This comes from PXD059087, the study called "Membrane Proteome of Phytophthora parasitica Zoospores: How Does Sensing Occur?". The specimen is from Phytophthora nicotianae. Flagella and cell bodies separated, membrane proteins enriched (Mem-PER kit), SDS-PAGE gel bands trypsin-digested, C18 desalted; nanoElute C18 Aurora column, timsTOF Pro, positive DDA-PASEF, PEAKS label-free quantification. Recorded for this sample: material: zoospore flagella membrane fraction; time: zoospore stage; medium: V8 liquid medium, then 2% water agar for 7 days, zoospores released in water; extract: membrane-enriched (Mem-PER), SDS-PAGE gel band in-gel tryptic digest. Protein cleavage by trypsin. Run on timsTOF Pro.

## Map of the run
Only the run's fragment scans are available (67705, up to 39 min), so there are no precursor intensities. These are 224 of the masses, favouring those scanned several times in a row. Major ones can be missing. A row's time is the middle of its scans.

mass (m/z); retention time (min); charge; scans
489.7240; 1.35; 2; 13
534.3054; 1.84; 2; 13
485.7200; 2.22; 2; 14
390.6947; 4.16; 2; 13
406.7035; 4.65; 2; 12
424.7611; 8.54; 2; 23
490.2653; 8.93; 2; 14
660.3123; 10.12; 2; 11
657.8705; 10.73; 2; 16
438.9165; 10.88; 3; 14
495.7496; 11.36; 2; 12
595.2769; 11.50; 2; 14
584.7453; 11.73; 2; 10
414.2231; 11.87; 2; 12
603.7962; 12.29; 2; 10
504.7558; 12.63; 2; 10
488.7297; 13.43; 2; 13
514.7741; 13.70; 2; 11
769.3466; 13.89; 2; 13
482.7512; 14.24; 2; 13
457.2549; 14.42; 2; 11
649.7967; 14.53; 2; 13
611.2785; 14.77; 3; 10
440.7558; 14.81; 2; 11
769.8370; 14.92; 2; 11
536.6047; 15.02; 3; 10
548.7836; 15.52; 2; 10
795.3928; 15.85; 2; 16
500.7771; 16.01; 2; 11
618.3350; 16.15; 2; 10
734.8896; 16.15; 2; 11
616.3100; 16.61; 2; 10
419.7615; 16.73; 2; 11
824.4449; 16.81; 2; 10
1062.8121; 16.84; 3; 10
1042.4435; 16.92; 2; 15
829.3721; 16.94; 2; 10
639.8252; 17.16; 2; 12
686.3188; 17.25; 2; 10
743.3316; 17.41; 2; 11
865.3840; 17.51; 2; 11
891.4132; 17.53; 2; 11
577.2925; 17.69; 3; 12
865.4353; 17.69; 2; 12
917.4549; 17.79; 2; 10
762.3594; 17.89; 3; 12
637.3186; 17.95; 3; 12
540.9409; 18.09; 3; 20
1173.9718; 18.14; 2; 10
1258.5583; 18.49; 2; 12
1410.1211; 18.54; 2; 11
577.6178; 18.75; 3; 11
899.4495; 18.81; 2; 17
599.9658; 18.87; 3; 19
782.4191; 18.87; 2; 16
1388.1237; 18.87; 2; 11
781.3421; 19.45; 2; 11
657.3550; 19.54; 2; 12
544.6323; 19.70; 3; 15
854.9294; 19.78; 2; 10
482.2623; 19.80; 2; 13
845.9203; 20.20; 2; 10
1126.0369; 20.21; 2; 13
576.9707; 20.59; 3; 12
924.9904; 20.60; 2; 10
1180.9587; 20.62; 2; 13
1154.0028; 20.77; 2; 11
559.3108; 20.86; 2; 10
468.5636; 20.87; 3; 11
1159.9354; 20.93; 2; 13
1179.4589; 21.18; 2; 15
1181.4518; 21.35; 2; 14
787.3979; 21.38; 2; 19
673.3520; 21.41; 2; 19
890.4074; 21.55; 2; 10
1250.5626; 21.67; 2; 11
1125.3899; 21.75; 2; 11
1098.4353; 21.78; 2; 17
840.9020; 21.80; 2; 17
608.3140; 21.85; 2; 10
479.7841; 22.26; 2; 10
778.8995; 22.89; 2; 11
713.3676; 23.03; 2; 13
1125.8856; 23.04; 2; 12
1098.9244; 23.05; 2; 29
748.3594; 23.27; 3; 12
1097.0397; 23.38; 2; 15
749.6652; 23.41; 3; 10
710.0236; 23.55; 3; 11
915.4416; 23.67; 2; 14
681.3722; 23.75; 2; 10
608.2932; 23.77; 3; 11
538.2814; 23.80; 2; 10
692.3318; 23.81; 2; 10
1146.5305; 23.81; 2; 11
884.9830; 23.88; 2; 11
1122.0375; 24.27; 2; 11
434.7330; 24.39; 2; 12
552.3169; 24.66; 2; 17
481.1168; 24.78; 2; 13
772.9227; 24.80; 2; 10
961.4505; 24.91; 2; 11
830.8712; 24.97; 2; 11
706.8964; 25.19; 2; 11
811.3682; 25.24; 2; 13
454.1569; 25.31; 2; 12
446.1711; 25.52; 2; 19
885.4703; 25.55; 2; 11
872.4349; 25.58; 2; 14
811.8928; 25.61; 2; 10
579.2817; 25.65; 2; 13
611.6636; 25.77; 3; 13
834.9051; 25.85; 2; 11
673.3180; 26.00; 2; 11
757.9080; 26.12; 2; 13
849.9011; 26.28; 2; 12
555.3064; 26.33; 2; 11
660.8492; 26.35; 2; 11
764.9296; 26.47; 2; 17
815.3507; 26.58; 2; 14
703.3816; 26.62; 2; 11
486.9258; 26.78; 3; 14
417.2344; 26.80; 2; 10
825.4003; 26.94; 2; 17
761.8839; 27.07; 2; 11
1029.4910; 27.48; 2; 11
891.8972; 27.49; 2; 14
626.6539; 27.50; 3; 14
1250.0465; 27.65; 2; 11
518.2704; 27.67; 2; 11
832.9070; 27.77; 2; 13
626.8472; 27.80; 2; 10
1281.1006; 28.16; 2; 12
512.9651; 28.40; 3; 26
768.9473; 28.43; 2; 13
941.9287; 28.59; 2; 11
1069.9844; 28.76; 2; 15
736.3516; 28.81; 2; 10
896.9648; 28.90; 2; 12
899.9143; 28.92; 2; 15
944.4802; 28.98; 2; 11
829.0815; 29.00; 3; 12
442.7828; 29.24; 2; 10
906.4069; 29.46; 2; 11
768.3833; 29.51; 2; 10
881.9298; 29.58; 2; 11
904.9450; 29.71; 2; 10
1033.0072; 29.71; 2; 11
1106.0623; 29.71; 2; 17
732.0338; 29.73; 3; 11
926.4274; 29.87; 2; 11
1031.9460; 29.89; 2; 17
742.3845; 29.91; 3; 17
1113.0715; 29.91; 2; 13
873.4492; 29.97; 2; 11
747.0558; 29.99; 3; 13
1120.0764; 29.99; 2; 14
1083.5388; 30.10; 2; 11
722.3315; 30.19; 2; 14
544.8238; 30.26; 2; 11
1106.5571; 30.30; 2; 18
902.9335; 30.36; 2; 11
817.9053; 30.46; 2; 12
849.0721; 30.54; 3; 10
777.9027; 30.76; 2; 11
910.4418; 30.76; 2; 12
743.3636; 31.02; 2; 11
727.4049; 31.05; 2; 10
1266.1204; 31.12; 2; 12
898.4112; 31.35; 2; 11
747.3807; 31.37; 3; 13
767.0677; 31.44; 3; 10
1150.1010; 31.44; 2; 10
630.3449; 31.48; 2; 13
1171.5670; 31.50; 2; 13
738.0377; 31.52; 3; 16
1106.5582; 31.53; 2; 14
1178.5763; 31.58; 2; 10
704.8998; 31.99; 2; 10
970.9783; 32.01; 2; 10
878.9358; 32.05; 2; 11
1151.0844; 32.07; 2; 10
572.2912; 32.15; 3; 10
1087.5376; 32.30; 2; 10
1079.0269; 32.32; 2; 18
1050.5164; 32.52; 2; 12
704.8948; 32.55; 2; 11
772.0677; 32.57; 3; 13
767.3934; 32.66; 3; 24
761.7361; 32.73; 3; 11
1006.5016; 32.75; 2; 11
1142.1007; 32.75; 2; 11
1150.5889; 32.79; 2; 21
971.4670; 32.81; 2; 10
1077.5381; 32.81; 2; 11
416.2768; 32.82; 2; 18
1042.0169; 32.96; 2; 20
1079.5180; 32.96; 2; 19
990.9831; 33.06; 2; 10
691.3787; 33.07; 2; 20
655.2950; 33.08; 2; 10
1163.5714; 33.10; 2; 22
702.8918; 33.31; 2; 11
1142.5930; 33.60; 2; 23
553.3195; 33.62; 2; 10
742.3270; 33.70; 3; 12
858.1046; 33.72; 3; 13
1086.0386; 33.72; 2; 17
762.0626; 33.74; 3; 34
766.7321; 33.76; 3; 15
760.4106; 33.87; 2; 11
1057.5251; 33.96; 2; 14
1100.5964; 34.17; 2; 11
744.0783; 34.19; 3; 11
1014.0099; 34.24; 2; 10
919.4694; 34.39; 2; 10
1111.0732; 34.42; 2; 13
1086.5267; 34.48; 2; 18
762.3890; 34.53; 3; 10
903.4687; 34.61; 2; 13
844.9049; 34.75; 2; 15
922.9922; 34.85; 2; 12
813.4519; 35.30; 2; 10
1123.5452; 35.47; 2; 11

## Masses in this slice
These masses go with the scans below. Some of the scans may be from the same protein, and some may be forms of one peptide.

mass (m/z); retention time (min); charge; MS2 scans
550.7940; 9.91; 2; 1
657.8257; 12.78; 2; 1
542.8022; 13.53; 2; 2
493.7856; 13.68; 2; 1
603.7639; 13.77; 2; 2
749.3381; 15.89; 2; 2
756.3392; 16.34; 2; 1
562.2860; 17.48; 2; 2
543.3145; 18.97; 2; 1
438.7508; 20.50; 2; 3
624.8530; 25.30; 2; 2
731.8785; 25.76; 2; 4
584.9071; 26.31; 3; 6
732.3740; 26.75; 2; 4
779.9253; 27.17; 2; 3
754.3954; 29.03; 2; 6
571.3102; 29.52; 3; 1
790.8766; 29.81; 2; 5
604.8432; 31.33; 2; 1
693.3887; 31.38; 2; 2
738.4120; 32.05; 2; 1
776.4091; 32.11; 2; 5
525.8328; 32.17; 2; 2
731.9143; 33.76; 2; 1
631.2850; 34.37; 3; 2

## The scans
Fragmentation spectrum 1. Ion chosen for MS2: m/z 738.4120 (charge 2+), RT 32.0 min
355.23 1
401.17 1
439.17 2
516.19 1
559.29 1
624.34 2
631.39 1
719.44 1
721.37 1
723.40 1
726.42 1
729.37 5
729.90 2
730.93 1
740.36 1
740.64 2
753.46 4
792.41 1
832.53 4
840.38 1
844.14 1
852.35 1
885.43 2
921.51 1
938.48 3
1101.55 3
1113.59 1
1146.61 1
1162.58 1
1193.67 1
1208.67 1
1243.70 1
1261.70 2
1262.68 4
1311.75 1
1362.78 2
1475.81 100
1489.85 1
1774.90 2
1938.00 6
What each peak is:
401.17 → b4
516.19 → b5
719.44 → y6
729.90 → precursor-NH3^2+
832.53 → y7
885.43 → b8
1243.70 → y11-H2O
1261.70 → y11
1475.81 → precursor
Peptide call: DVDADKLQLFLAK (90%)
From: Crinkler effector protein N-terminal domain-containing protein (L917_00454, W2M0M6)

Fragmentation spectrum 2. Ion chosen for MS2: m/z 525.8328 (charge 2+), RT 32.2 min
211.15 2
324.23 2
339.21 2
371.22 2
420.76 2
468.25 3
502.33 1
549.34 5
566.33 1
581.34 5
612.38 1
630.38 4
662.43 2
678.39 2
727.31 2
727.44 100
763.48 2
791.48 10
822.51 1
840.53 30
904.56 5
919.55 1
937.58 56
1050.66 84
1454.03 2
What each peak is:
211.15 → b2
324.23 → b3
339.21 → internal-LPQ
371.22 → y3-H2O
420.76 → y7^2+
502.33 → y4
549.34 → b5
581.34 → internal-PQIEL
612.38 → y5-H2O
630.38 → y5
662.43 → b6
678.39 → internal-PLPQIE
727.44 → y6
763.48 → a7
791.48 → b7
822.51 → y7-H2O
840.53 → y7
904.56 → b8
919.55 → y8-H2O
937.58 → y8
1050.66 → precursor
Peptide call: LPLPQIELK (99%)
From: 26S proteasome non-ATPase regulatory subunit 11 (AM587_10015080, W2LL36)

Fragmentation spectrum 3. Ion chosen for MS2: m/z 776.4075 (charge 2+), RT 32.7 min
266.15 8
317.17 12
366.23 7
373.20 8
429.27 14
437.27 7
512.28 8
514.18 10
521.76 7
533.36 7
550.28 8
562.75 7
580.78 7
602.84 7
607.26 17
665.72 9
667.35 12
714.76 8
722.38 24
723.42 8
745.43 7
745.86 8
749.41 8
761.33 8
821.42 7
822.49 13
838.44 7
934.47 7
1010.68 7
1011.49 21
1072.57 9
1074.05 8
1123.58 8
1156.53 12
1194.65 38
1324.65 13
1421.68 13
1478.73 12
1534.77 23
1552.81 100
What each peak is: no assignments
Peptide call: unknown

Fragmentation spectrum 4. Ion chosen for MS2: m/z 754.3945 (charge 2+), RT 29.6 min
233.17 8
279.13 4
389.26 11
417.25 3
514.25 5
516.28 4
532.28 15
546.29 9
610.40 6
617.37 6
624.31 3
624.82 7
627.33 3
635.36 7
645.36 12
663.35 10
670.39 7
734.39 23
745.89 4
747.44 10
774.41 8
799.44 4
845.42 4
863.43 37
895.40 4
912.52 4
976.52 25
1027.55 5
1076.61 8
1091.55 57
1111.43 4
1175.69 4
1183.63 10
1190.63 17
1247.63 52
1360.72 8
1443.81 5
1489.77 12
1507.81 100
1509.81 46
What each peak is:
233.17 → a2
389.26 → a4
417.25 → b4
532.28 → b5
617.37 → a6
645.36 → b6
663.35 → y6
670.39 → y7-CH4SO
734.39 → y7
745.89 → precursor-NH3^2+
774.41 → b7
845.42 → y8-H2O
863.43 → y8
912.52 → y9-CH4SO
976.52 → y9
1027.55 → y10-CH4SO
1091.55 → y10
1183.63 → y12-CH4SO
1190.63 → y11
1247.63 → y12
1360.72 → y13
Peptide call: FIGVDLEAM(ox)QAVAK (99%)
From: 26S proteasome non-ATPase regulatory subunit 11 (AM587_10015080, W2LL36)

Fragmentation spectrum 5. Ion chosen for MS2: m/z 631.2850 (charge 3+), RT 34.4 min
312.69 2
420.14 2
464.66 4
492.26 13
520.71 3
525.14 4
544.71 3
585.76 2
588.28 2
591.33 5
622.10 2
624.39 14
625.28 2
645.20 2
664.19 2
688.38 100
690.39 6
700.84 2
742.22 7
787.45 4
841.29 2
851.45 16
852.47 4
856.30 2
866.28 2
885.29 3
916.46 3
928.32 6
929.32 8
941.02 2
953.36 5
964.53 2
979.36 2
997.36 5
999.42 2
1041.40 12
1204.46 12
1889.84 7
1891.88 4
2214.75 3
What each peak is: no assignments
Peptide call: not identified

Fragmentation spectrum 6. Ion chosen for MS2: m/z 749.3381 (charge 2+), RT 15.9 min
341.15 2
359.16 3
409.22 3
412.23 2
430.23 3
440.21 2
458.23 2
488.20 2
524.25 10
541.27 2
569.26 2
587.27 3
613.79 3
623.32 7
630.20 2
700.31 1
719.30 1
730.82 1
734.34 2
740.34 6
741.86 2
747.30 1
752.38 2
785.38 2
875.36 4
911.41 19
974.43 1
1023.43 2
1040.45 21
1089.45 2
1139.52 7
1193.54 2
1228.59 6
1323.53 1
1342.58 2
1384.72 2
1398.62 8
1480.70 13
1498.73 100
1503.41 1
What each peak is:
341.15 → b4-H2O
359.16 → b4
409.22 → y3
430.23 → a5
440.21 → b5-H2O
458.23 → b5
524.25 → y4
569.26 → b6-H2O
587.27 → b6
613.79 → y10^2+
623.32 → y5
734.34 → y6-NH3
740.34 → precursor-H2O^2+
747.30 → b7
875.36 → b8
911.41 → y7
974.43 → b9
1023.43 → y8-NH3
1040.45 → y8
1089.45 → b10
1139.52 → y9
1323.53 → b12
1398.62 → y12
Peptide call: VGDSVEC(cam)QVDYAR (99%)
From: Alanine--tRNA ligase (AM587_10007753, A0A0W8BYN0)

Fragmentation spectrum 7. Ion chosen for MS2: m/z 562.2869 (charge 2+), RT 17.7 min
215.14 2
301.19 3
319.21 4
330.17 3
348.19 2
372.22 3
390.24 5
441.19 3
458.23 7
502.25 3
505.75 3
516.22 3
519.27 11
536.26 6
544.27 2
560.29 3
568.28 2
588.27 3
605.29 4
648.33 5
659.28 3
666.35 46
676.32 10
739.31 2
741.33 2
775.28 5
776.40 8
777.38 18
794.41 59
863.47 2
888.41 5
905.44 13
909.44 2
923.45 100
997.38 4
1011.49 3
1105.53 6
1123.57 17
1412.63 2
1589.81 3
What each peak is:
301.19 → y3-H2O
330.17 → b3
372.22 → y4-H2O
390.24 → y4
441.19 → b4-NH3
458.23 → b4
502.25 → y5-NH3
519.27 → y5
588.27 → b5-NH3
605.29 → b5
648.33 → y6-H2O
666.35 → y6
776.40 → y7-H2O
777.38 → y7-NH3
794.41 → y7
905.44 → y8-H2O
923.45 → y8
1123.57 → precursor
Peptide call: SLEQFEAATK (99%)
From: 26S proteasome non-ATPase regulatory subunit 11 (AM587_10015080, W2LL36)

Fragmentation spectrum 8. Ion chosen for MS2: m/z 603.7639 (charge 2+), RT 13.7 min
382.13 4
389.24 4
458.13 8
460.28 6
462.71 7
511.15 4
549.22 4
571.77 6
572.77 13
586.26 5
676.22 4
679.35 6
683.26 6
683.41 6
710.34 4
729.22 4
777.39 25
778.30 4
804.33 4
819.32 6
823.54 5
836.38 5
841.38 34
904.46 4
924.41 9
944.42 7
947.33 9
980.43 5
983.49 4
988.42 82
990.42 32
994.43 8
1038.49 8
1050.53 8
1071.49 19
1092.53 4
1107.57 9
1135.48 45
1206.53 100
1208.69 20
What each peak is: no assignments
Peptide call: unknown

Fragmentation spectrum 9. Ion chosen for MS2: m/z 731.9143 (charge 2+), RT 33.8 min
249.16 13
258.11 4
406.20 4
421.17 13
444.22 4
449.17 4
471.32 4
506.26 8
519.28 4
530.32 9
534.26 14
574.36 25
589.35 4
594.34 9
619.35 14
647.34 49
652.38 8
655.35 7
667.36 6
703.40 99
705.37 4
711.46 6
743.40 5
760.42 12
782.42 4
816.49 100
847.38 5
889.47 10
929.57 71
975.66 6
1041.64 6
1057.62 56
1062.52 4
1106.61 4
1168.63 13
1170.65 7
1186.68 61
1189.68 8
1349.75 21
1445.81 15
What each peak is:
249.16 → a2
406.20 → b3
421.17 → internal-YEQ
506.26 → a4
534.26 → b4
574.36 → y5
619.35 → a5
647.34 → b5
703.40 → y6
743.40 → b6-NH3
760.42 → b6
816.49 → y7
889.47 → b7
929.57 → y8
1057.62 → y9
1186.68 → y10
1349.75 → y11
Peptide call: LYEQLLESNLIK (99%)
From: 26S proteasome non-ATPase regulatory subunit 11 (AM587_10015080, W2LL36)

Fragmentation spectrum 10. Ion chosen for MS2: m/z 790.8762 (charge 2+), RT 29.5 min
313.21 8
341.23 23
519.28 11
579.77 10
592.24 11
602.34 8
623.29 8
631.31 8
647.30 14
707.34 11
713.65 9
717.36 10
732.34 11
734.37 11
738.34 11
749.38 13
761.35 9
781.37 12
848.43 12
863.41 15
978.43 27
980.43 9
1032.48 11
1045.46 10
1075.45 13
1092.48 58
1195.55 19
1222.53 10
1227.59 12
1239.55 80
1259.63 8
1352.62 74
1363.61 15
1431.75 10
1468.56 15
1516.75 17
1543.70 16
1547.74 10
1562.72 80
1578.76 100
What each peak is: no assignments
Peptide call: not identified
A peptide near this m/z would explain some peaks: NLLFNDNTEC(cam)LAR, 2+, precursor 790.38. Ions: b6 717.36, y8 978.43, y9 1092.48, y10 1239.55, y11 1352.62

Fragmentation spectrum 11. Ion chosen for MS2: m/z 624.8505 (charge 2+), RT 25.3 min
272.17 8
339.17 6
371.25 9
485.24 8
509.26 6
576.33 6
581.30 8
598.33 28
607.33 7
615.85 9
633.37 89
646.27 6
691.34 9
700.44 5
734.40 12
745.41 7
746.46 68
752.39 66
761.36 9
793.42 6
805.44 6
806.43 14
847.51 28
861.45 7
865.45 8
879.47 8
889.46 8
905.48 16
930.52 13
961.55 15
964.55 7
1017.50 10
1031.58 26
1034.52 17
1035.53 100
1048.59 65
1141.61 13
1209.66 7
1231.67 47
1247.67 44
What each peak is:
272.17 → y2
485.24 → b5-H2O
598.33 → b6-H2O
615.85 → precursor-H2O^2+
633.37 → y5
746.46 → y6
847.51 → y7
861.45 → b8-NH3
961.55 → y8
1048.59 → y9
Peptide call: SISNTIYVVPR (99%)
From: 26S proteasome non-ATPase regulatory subunit 11 (AM587_10015080, W2LL36)

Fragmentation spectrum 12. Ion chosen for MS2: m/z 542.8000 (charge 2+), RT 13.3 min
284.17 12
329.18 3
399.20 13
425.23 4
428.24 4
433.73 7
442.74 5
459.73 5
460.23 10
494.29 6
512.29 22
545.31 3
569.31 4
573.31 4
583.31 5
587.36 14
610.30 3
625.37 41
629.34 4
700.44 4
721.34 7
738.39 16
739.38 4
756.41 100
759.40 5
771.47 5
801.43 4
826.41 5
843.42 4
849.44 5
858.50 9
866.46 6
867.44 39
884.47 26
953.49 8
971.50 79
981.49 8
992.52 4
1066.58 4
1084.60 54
What each peak is:
284.17 → y2
329.18 → b3
399.20 → y3
433.73 → y7-H2O^2+
442.74 → y7^2+
460.23 → b4
512.29 → y4
545.31 → a5
573.31 → b5
625.37 → y5
738.39 → y6-H2O
739.38 → y6-NH3
756.41 → y6
801.43 → b7
866.46 → y7-H2O
867.44 → y7-NH3
884.47 → y7
953.49 → y8-H2O
971.50 → y8
1084.60 → precursor
Peptide call: LSQMILDHK (99%)
From: 26S proteasome non-ATPase regulatory subunit 11 (AM587_10015080, W2LL36)

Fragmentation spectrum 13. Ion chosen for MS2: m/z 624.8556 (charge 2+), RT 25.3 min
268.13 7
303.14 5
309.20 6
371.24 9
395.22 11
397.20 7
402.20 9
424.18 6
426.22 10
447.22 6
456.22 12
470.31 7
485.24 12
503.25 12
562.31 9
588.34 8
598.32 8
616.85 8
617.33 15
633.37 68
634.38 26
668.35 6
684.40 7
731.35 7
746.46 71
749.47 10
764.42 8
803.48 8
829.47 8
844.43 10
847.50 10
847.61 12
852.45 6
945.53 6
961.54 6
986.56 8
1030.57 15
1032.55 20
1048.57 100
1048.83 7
Same precursor as scan 11 and at about the same time. The peaks in common include scan 11's y5, y6, y7, y8 and y9.
What each peak is:
371.24 → y3
402.20 → b4
470.31 → y4
485.24 → b5-H2O
503.25 → b5
598.32 → b6-H2O
633.37 → y5
746.46 → y6
847.50 → y7
961.54 → y8
1030.57 → y9-H2O
1048.57 → y9
Peptide call: SISNTIYVVPR (99%)
From: 26S proteasome non-ATPase regulatory subunit 11 (AM587_10015080, W2LL36)

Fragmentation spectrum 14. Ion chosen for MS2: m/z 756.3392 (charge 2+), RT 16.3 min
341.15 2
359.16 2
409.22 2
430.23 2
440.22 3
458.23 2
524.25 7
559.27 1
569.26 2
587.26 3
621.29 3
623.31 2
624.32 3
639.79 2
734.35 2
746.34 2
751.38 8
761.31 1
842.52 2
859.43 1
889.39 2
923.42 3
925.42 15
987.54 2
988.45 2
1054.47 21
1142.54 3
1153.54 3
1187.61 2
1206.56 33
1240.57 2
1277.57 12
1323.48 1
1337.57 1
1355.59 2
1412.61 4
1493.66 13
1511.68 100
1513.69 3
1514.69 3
Against scan 6, the neutral mass is about 14.00 Da heavier. Recurring here: scan 6's b4, b5, b6, y3, y4 and y5. Shifted by that mass: scan 6's b7 to 761.31, b9 to 988.45, y7 to 925.42, y8 to 1054.47, y9 to 1153.54.
What each peak is:
341.15 → b4-H2O
359.16 → b4
409.22 → y3
440.22 → b5-H2O
458.23 → b5
524.25 → y4
559.27 → a6
569.26 → b6-H2O
587.26 → b6
623.31 → y5
734.35 → y6-NH3
751.38 → y6
761.31 → b7
889.39 → b8
925.42 → y7
988.45 → b9
1054.47 → y8
1153.54 → y9
1240.57 → y10
1337.57 → b12
1355.59 → y11
1412.61 → y12
1511.68 → precursor
Peptide call: VGDSVEC(pam)QVDYAR (90%)
From: Alanine--tRNA ligase (AM587_10007753, A0A0W8BYN0)

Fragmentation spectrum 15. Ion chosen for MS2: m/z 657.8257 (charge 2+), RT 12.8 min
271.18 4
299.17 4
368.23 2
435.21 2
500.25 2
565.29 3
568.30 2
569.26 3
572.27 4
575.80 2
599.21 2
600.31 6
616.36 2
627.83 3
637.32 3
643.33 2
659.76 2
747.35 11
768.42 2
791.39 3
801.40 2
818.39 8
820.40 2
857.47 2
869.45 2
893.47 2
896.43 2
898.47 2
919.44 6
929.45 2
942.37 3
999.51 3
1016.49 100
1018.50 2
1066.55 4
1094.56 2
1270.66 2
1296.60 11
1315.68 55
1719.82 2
What each peak is:
271.18 → a4
299.17 → b4
565.29 → y11^2+
568.30 → b7
575.80 → b13-NH3^2+
747.35 → y7
818.39 → y8
898.47 → b10
919.44 → y9
1016.49 → y10
1066.55 → b12
Peptide call: GAGLPTASDKPATE (90%)
From: Uncharacterized protein (L916_00224, W2JVU7)

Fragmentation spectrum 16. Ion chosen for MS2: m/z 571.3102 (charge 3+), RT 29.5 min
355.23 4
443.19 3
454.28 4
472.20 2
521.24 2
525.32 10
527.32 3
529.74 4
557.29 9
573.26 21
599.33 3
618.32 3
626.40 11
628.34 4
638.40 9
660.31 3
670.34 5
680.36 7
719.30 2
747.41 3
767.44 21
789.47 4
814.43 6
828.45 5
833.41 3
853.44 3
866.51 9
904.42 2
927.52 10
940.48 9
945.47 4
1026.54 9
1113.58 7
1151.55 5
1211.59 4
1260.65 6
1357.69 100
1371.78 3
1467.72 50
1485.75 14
What each peak is:
355.23 → b3
454.28 → y4
525.32 → y5
557.29 → y10^2+
638.40 → y6
670.34 → y12-H2O^2+
767.44 → y7
866.51 → y8
1026.54 → y9
1113.58 → y10
1260.65 → y11
1357.69 → y12
1467.72 → y13-H2O
1485.75 → y13
Peptide call: IIQPFSC(cam)VEIAHVAK (99%)
From: 26S proteasome non-ATPase regulatory subunit 11 (AM587_10015080, W2LL36)

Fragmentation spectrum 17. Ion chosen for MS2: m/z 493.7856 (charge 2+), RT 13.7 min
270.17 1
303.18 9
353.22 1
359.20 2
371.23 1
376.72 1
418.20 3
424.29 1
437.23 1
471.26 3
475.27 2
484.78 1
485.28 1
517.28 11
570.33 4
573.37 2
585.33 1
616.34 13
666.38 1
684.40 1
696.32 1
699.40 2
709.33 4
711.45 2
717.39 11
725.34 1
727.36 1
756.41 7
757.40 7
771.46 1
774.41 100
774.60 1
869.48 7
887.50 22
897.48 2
What each peak is:
303.18 → y2
353.22 → b4-H2O
359.20 → y6^2+
371.23 → b4
418.20 → y3
484.78 → precursor-H2O^2+
485.28 → precursor-NH3^2+
517.28 → y4
616.34 → y5
666.38 → b7-H2O
684.40 → b7
717.39 → y6
756.41 → y7-H2O
774.41 → y7
869.48 → y8-H2O
887.50 → y8
Peptide call: VLGTVVDQR (99%)
From: Alanine--tRNA ligase (AM587_10007753, A0A0W8BYN0)

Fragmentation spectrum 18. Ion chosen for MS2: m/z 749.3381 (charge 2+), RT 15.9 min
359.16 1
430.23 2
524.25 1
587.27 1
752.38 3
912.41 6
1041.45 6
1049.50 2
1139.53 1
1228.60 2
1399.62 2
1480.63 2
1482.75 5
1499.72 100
The same precursor as scan 6 and at about the same time. The peaks in common include that scan's b4, b6, y4 and y9.
What each peak is:
359.16 → b4
524.25 → y4
587.27 → b6
1139.53 → y9
Peptide call: VGDSVEC(cam)QVDYAR (90%)
From: Alanine--tRNA ligase (AM587_10007753, A0A0W8BYN0)

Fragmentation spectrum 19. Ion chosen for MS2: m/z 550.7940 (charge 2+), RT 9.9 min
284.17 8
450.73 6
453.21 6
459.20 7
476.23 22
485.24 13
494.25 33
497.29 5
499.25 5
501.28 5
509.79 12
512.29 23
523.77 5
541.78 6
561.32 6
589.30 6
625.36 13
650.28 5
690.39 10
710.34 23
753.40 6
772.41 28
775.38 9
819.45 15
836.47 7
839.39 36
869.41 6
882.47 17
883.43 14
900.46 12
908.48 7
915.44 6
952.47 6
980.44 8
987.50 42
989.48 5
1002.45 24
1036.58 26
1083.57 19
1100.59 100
Against scan 12, the neutral mass is about 15.99 Da heavier. Recurring here: that scan's y2, y4 and y5. Moved by the same mass, divided by the ion's charge: scan 12's b5 to 589.30, y6 to 772.41, y7 to 900.46, y7^2+ to 450.73, y8 to 987.50.
What each peak is:
284.17 → y2
450.73 → y7^2+
485.24 → y8-H2O^2+
494.25 → y8^2+
512.29 → y4
589.30 → b5
625.36 → y5
772.41 → y6
836.47 → y7-CH4SO
883.43 → y7-NH3
900.46 → y7
987.50 → y8
Peptide call: LSQM(ox)ILDHK (99%)
From: 26S proteasome non-ATPase regulatory subunit 11 (AM587_10015080, W2LL36)

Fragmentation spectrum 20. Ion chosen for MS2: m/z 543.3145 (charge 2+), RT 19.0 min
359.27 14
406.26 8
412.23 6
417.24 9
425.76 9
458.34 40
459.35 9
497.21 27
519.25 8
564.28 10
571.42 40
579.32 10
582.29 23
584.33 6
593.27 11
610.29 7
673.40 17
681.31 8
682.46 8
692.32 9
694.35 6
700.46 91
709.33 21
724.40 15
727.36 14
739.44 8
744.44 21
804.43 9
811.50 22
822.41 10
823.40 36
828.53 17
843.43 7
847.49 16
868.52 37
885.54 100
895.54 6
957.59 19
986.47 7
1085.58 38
What each peak is:
359.27 → y3
458.34 → y4
497.21 → b5-H2O
571.42 → y5
610.29 → b6-H2O
682.46 → y6-H2O
700.46 → y6
727.36 → b7
811.50 → y7-NH3
828.53 → y7
868.52 → y8-NH3
885.54 → y8
Peptide call: EAGQEIVIVK (99%)
From: Alanine--tRNA ligase (AM587_10007753, A0A0W8BYN0)

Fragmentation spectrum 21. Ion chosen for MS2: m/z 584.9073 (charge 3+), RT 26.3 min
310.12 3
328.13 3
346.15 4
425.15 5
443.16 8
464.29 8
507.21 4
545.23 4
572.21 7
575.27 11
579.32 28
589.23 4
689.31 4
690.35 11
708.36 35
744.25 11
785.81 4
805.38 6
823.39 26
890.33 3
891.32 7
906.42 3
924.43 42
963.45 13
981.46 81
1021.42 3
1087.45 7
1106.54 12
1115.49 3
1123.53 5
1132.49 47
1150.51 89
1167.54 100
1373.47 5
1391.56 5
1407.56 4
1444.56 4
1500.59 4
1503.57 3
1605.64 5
What each peak is: no assignments
Peptide call: no confident match

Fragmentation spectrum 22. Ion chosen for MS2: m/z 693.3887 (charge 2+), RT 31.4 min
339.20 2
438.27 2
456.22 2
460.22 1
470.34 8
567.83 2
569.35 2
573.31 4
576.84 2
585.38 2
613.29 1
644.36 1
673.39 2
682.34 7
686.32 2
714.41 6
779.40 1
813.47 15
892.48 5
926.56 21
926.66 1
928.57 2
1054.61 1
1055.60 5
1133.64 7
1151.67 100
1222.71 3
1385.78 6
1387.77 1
What each peak is:
339.20 → internal-PQL
438.27 → internal-PQLV
460.22 → b4
470.34 → y4
567.83 → y10-NH3^2+
573.31 → b5
682.34 → internal-PQLVED
714.41 → y6
813.47 → y7
926.56 → y8
1054.61 → y9
1151.67 → y10
1222.71 → y11
1385.78 → precursor
Peptide call: YAPQLVEDPLIK (99%)
From: 26S proteasome non-ATPase regulatory subunit 11 (AM587_10015080, W2LL36)

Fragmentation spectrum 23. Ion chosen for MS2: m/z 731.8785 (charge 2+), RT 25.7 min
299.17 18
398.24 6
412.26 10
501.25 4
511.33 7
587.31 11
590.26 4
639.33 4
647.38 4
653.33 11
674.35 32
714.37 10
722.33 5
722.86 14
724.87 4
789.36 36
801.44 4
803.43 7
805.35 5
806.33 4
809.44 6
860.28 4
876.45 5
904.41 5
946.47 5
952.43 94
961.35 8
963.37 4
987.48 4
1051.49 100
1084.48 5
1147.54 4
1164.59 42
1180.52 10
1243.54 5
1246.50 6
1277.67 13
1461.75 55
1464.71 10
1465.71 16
What each peak is:
299.17 → b3
412.26 → b4
511.33 → b5
587.31 → y5
639.33 → y11^2+
674.35 → y6
789.36 → y7
876.45 → b8
952.43 → y8
1051.49 → y9
1147.54 → y10-NH3
1164.59 → y10
1277.67 → y11
Peptide call: GQLIVYDSPVEDK (99%)
From: 26S proteasome non-ATPase regulatory subunit 11 (AM587_10015080, W2LL36)

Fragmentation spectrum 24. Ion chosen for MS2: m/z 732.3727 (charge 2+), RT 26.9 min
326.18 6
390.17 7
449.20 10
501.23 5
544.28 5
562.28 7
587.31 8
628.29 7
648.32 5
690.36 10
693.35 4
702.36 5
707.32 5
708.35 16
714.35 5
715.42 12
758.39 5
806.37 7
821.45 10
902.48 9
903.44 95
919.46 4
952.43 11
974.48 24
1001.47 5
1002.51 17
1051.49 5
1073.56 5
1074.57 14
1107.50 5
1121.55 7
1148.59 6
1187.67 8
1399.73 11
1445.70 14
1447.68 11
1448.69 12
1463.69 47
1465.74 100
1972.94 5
What each peak is:
587.31 → y5
952.43 → y8
974.48 → b9
1051.49 → y9
1073.56 → b10
Peptide call: GQ(deam)LIVYDSPVEDK (40%) or GQLIVYDSPVEDK via the M+1 peak (20%)
A deamidated peptide is hard to tell from a heavier isotope of the unmodified one.
From: 26S proteasome non-ATPase regulatory subunit 11 (AM587_10015080, W2LL36), if the peptide is right

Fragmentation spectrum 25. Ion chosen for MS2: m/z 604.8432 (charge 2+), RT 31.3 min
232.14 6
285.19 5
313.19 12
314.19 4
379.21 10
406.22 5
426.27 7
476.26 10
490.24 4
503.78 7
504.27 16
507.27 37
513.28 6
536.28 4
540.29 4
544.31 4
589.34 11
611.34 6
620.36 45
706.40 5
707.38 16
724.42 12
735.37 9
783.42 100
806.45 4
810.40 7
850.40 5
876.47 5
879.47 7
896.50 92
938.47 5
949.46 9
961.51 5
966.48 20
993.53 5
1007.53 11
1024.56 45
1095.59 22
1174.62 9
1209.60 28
What each peak is:
232.14 → y2
285.19 → a3
313.19 → b3
379.21 → y3
426.27 → b4
476.26 → internal-AQLY
490.24 → y4-NH3
504.27 → y8-NH3^2+
507.27 → y4
589.34 → b5
620.36 → y5
783.42 → y6
879.47 → y7-NH3
896.50 → y7
1007.53 → y8-NH3
1024.56 → y8
1095.59 → y9
Peptide call: LAQLYIQFGR (99%)
From: 26S proteasome non-ATPase regulatory subunit 11 (AM587_10015080, W2LL36)

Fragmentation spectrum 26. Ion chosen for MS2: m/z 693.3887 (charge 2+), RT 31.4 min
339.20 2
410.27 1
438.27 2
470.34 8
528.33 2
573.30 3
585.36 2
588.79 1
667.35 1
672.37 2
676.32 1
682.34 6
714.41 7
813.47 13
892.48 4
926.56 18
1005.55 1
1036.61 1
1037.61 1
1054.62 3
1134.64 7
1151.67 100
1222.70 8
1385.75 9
The same precursor as scan 22 and at about the same time. The peaks in common include that scan's b5, y4, y6, y7, y8, y9, y10 and y11.
What each peak is:
339.20 → internal-PQL
438.27 → internal-PQLV
470.34 → y4
573.30 → b5
585.36 → y5
672.37 → b6
682.34 → internal-PQLVED
714.41 → y6
813.47 → y7
926.56 → y8
1036.61 → y9-H2O
1037.61 → y9-H2O isotope
1054.62 → y9
1134.64 → y10-NH3
1151.67 → y10
1222.70 → y11
Peptide call: YAPQLVEDPLIK (99%)
From: 26S proteasome non-ATPase regulatory subunit 11 (AM587_10015080, W2LL36)

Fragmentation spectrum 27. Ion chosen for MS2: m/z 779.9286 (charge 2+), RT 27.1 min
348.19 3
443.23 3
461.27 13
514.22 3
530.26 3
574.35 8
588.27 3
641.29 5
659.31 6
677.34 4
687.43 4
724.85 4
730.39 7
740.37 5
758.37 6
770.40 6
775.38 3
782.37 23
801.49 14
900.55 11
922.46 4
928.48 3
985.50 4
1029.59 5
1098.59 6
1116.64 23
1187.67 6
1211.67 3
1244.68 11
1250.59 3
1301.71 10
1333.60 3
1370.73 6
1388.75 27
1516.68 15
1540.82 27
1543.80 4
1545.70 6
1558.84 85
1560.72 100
What each peak is:
348.19 → y3
443.23 → b6
461.27 → y4
530.26 → b7
574.35 → y5
641.29 → b8-H2O
659.31 → b8
687.43 → y6
730.39 → y15^2+
740.37 → b9-H2O
758.37 → b9
801.49 → y7
900.55 → y8
985.50 → b11
1029.59 → y9
1098.59 → b12
1116.64 → y10
1187.67 → y11
1211.67 → b13
1244.68 → y12
1301.71 → y13
1370.73 → y14-H2O
1388.75 → y14
1558.84 → precursor
Peptide call: VASGGASEVNLIINSK (99%)
From: 26S proteasome non-ATPase regulatory subunit 11 (AM587_10015080, W2LL36)

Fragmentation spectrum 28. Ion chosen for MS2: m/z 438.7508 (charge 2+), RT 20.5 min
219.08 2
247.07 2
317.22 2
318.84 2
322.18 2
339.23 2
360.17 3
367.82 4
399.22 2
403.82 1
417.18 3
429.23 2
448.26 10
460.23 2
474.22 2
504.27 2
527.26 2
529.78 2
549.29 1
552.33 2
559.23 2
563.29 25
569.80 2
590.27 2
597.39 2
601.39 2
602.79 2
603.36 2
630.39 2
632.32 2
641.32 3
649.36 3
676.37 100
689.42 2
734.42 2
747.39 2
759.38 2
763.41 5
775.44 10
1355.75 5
What each peak is:
219.08 → internal-DM-CO
247.07 → internal-DM
317.22 → y3
429.23 → b4
448.26 → y4
563.29 → y5
676.37 → y6
775.44 → y7
Peptide call: TVIDMVAK (99%)
From: 26S proteasome non-ATPase regulatory subunit 11 (AM587_10015080, W2LL36)

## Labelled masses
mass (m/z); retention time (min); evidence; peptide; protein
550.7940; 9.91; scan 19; LSQM(ox)ILDHK; 26S proteasome non-ATPase regulatory subunit 11 (W2LL36)
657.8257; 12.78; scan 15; GAGLPTASDKPATE; Uncharacterized protein (W2JVU7)
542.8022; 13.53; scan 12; LSQMILDHK; 26S proteasome non-ATPase regulatory subunit 11 (W2LL36)
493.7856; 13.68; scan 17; VLGTVVDQR; Alanine--tRNA ligase (A0A0W8BYN0)
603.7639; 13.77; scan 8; unlabelled; -
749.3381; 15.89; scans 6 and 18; VGDSVEC(cam)QVDYAR; Alanine--tRNA ligase (A0A0W8BYN0)
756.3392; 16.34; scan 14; VGDSVEC(pam)QVDYAR; Alanine--tRNA ligase (A0A0W8BYN0)
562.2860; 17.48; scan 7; SLEQFEAATK; 26S proteasome non-ATPase regulatory subunit 11 (W2LL36)
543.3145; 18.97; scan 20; EAGQEIVIVK; Alanine--tRNA ligase (A0A0W8BYN0)
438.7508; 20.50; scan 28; TVIDMVAK; 26S proteasome non-ATPase regulatory subunit 11 (W2LL36)
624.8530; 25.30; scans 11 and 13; SISNTIYVVPR; 26S proteasome non-ATPase regulatory subunit 11 (W2LL36)
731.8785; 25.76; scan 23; GQLIVYDSPVEDK; 26S proteasome non-ATPase regulatory subunit 11 (W2LL36)
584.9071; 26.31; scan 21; unlabelled; -
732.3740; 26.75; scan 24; GQ(deam)LIVYDSPVEDK (only a guess); 26S proteasome non-ATPase regulatory subunit 11 (W2LL36), if the peptide is right
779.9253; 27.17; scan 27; VASGGASEVNLIINSK; 26S proteasome non-ATPase regulatory subunit 11 (W2LL36)
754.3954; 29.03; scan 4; FIGVDLEAM(ox)QAVAK; 26S proteasome non-ATPase regulatory subunit 11 (W2LL36)
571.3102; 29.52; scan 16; IIQPFSC(cam)VEIAHVAK; 26S proteasome non-ATPase regulatory subunit 11 (W2LL36)
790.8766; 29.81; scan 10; unlabelled; -
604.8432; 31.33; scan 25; LAQLYIQFGR; 26S proteasome non-ATPase regulatory subunit 11 (W2LL36)
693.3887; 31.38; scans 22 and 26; YAPQLVEDPLIK; 26S proteasome non-ATPase regulatory subunit 11 (W2LL36)
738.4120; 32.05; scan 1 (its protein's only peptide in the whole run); DVDADKLQLFLAK; Crinkler effector protein N-terminal domain-containing protein (W2M0M6) (rests on one peptide)
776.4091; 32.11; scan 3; unlabelled; -
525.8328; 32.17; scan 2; LPLPQIELK; 26S proteasome non-ATPase regulatory subunit 11 (W2LL36)
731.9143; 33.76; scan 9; LYEQLLESNLIK; 26S proteasome non-ATPase regulatory subunit 11 (W2LL36)
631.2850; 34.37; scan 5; unlabelled; -

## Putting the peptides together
- Scans 2, 4, 7, 9, 11, 12, 13, 16, 19, 22, 23, 25, 26, 27 and 28: 12 peptides of 26S proteasome non-ATPase regulatory subunit 11 (AM587_10015080, W2LL36). These scans cover residues 72-81, 110-117, 219-229, 282-297, 302-315, 321-330, 332-343, 349-375, 379-396 and 406-418 of its 446 residues. Scan 24 may belong here too.
- Scans 6, 14, 17, 18 and 20: 3 peptides of Alanine--tRNA ligase (AM587_10007753, A0A0W8BYN0). These scans cover residues 620-632, 653-661 and 884-893 of its 994 residues.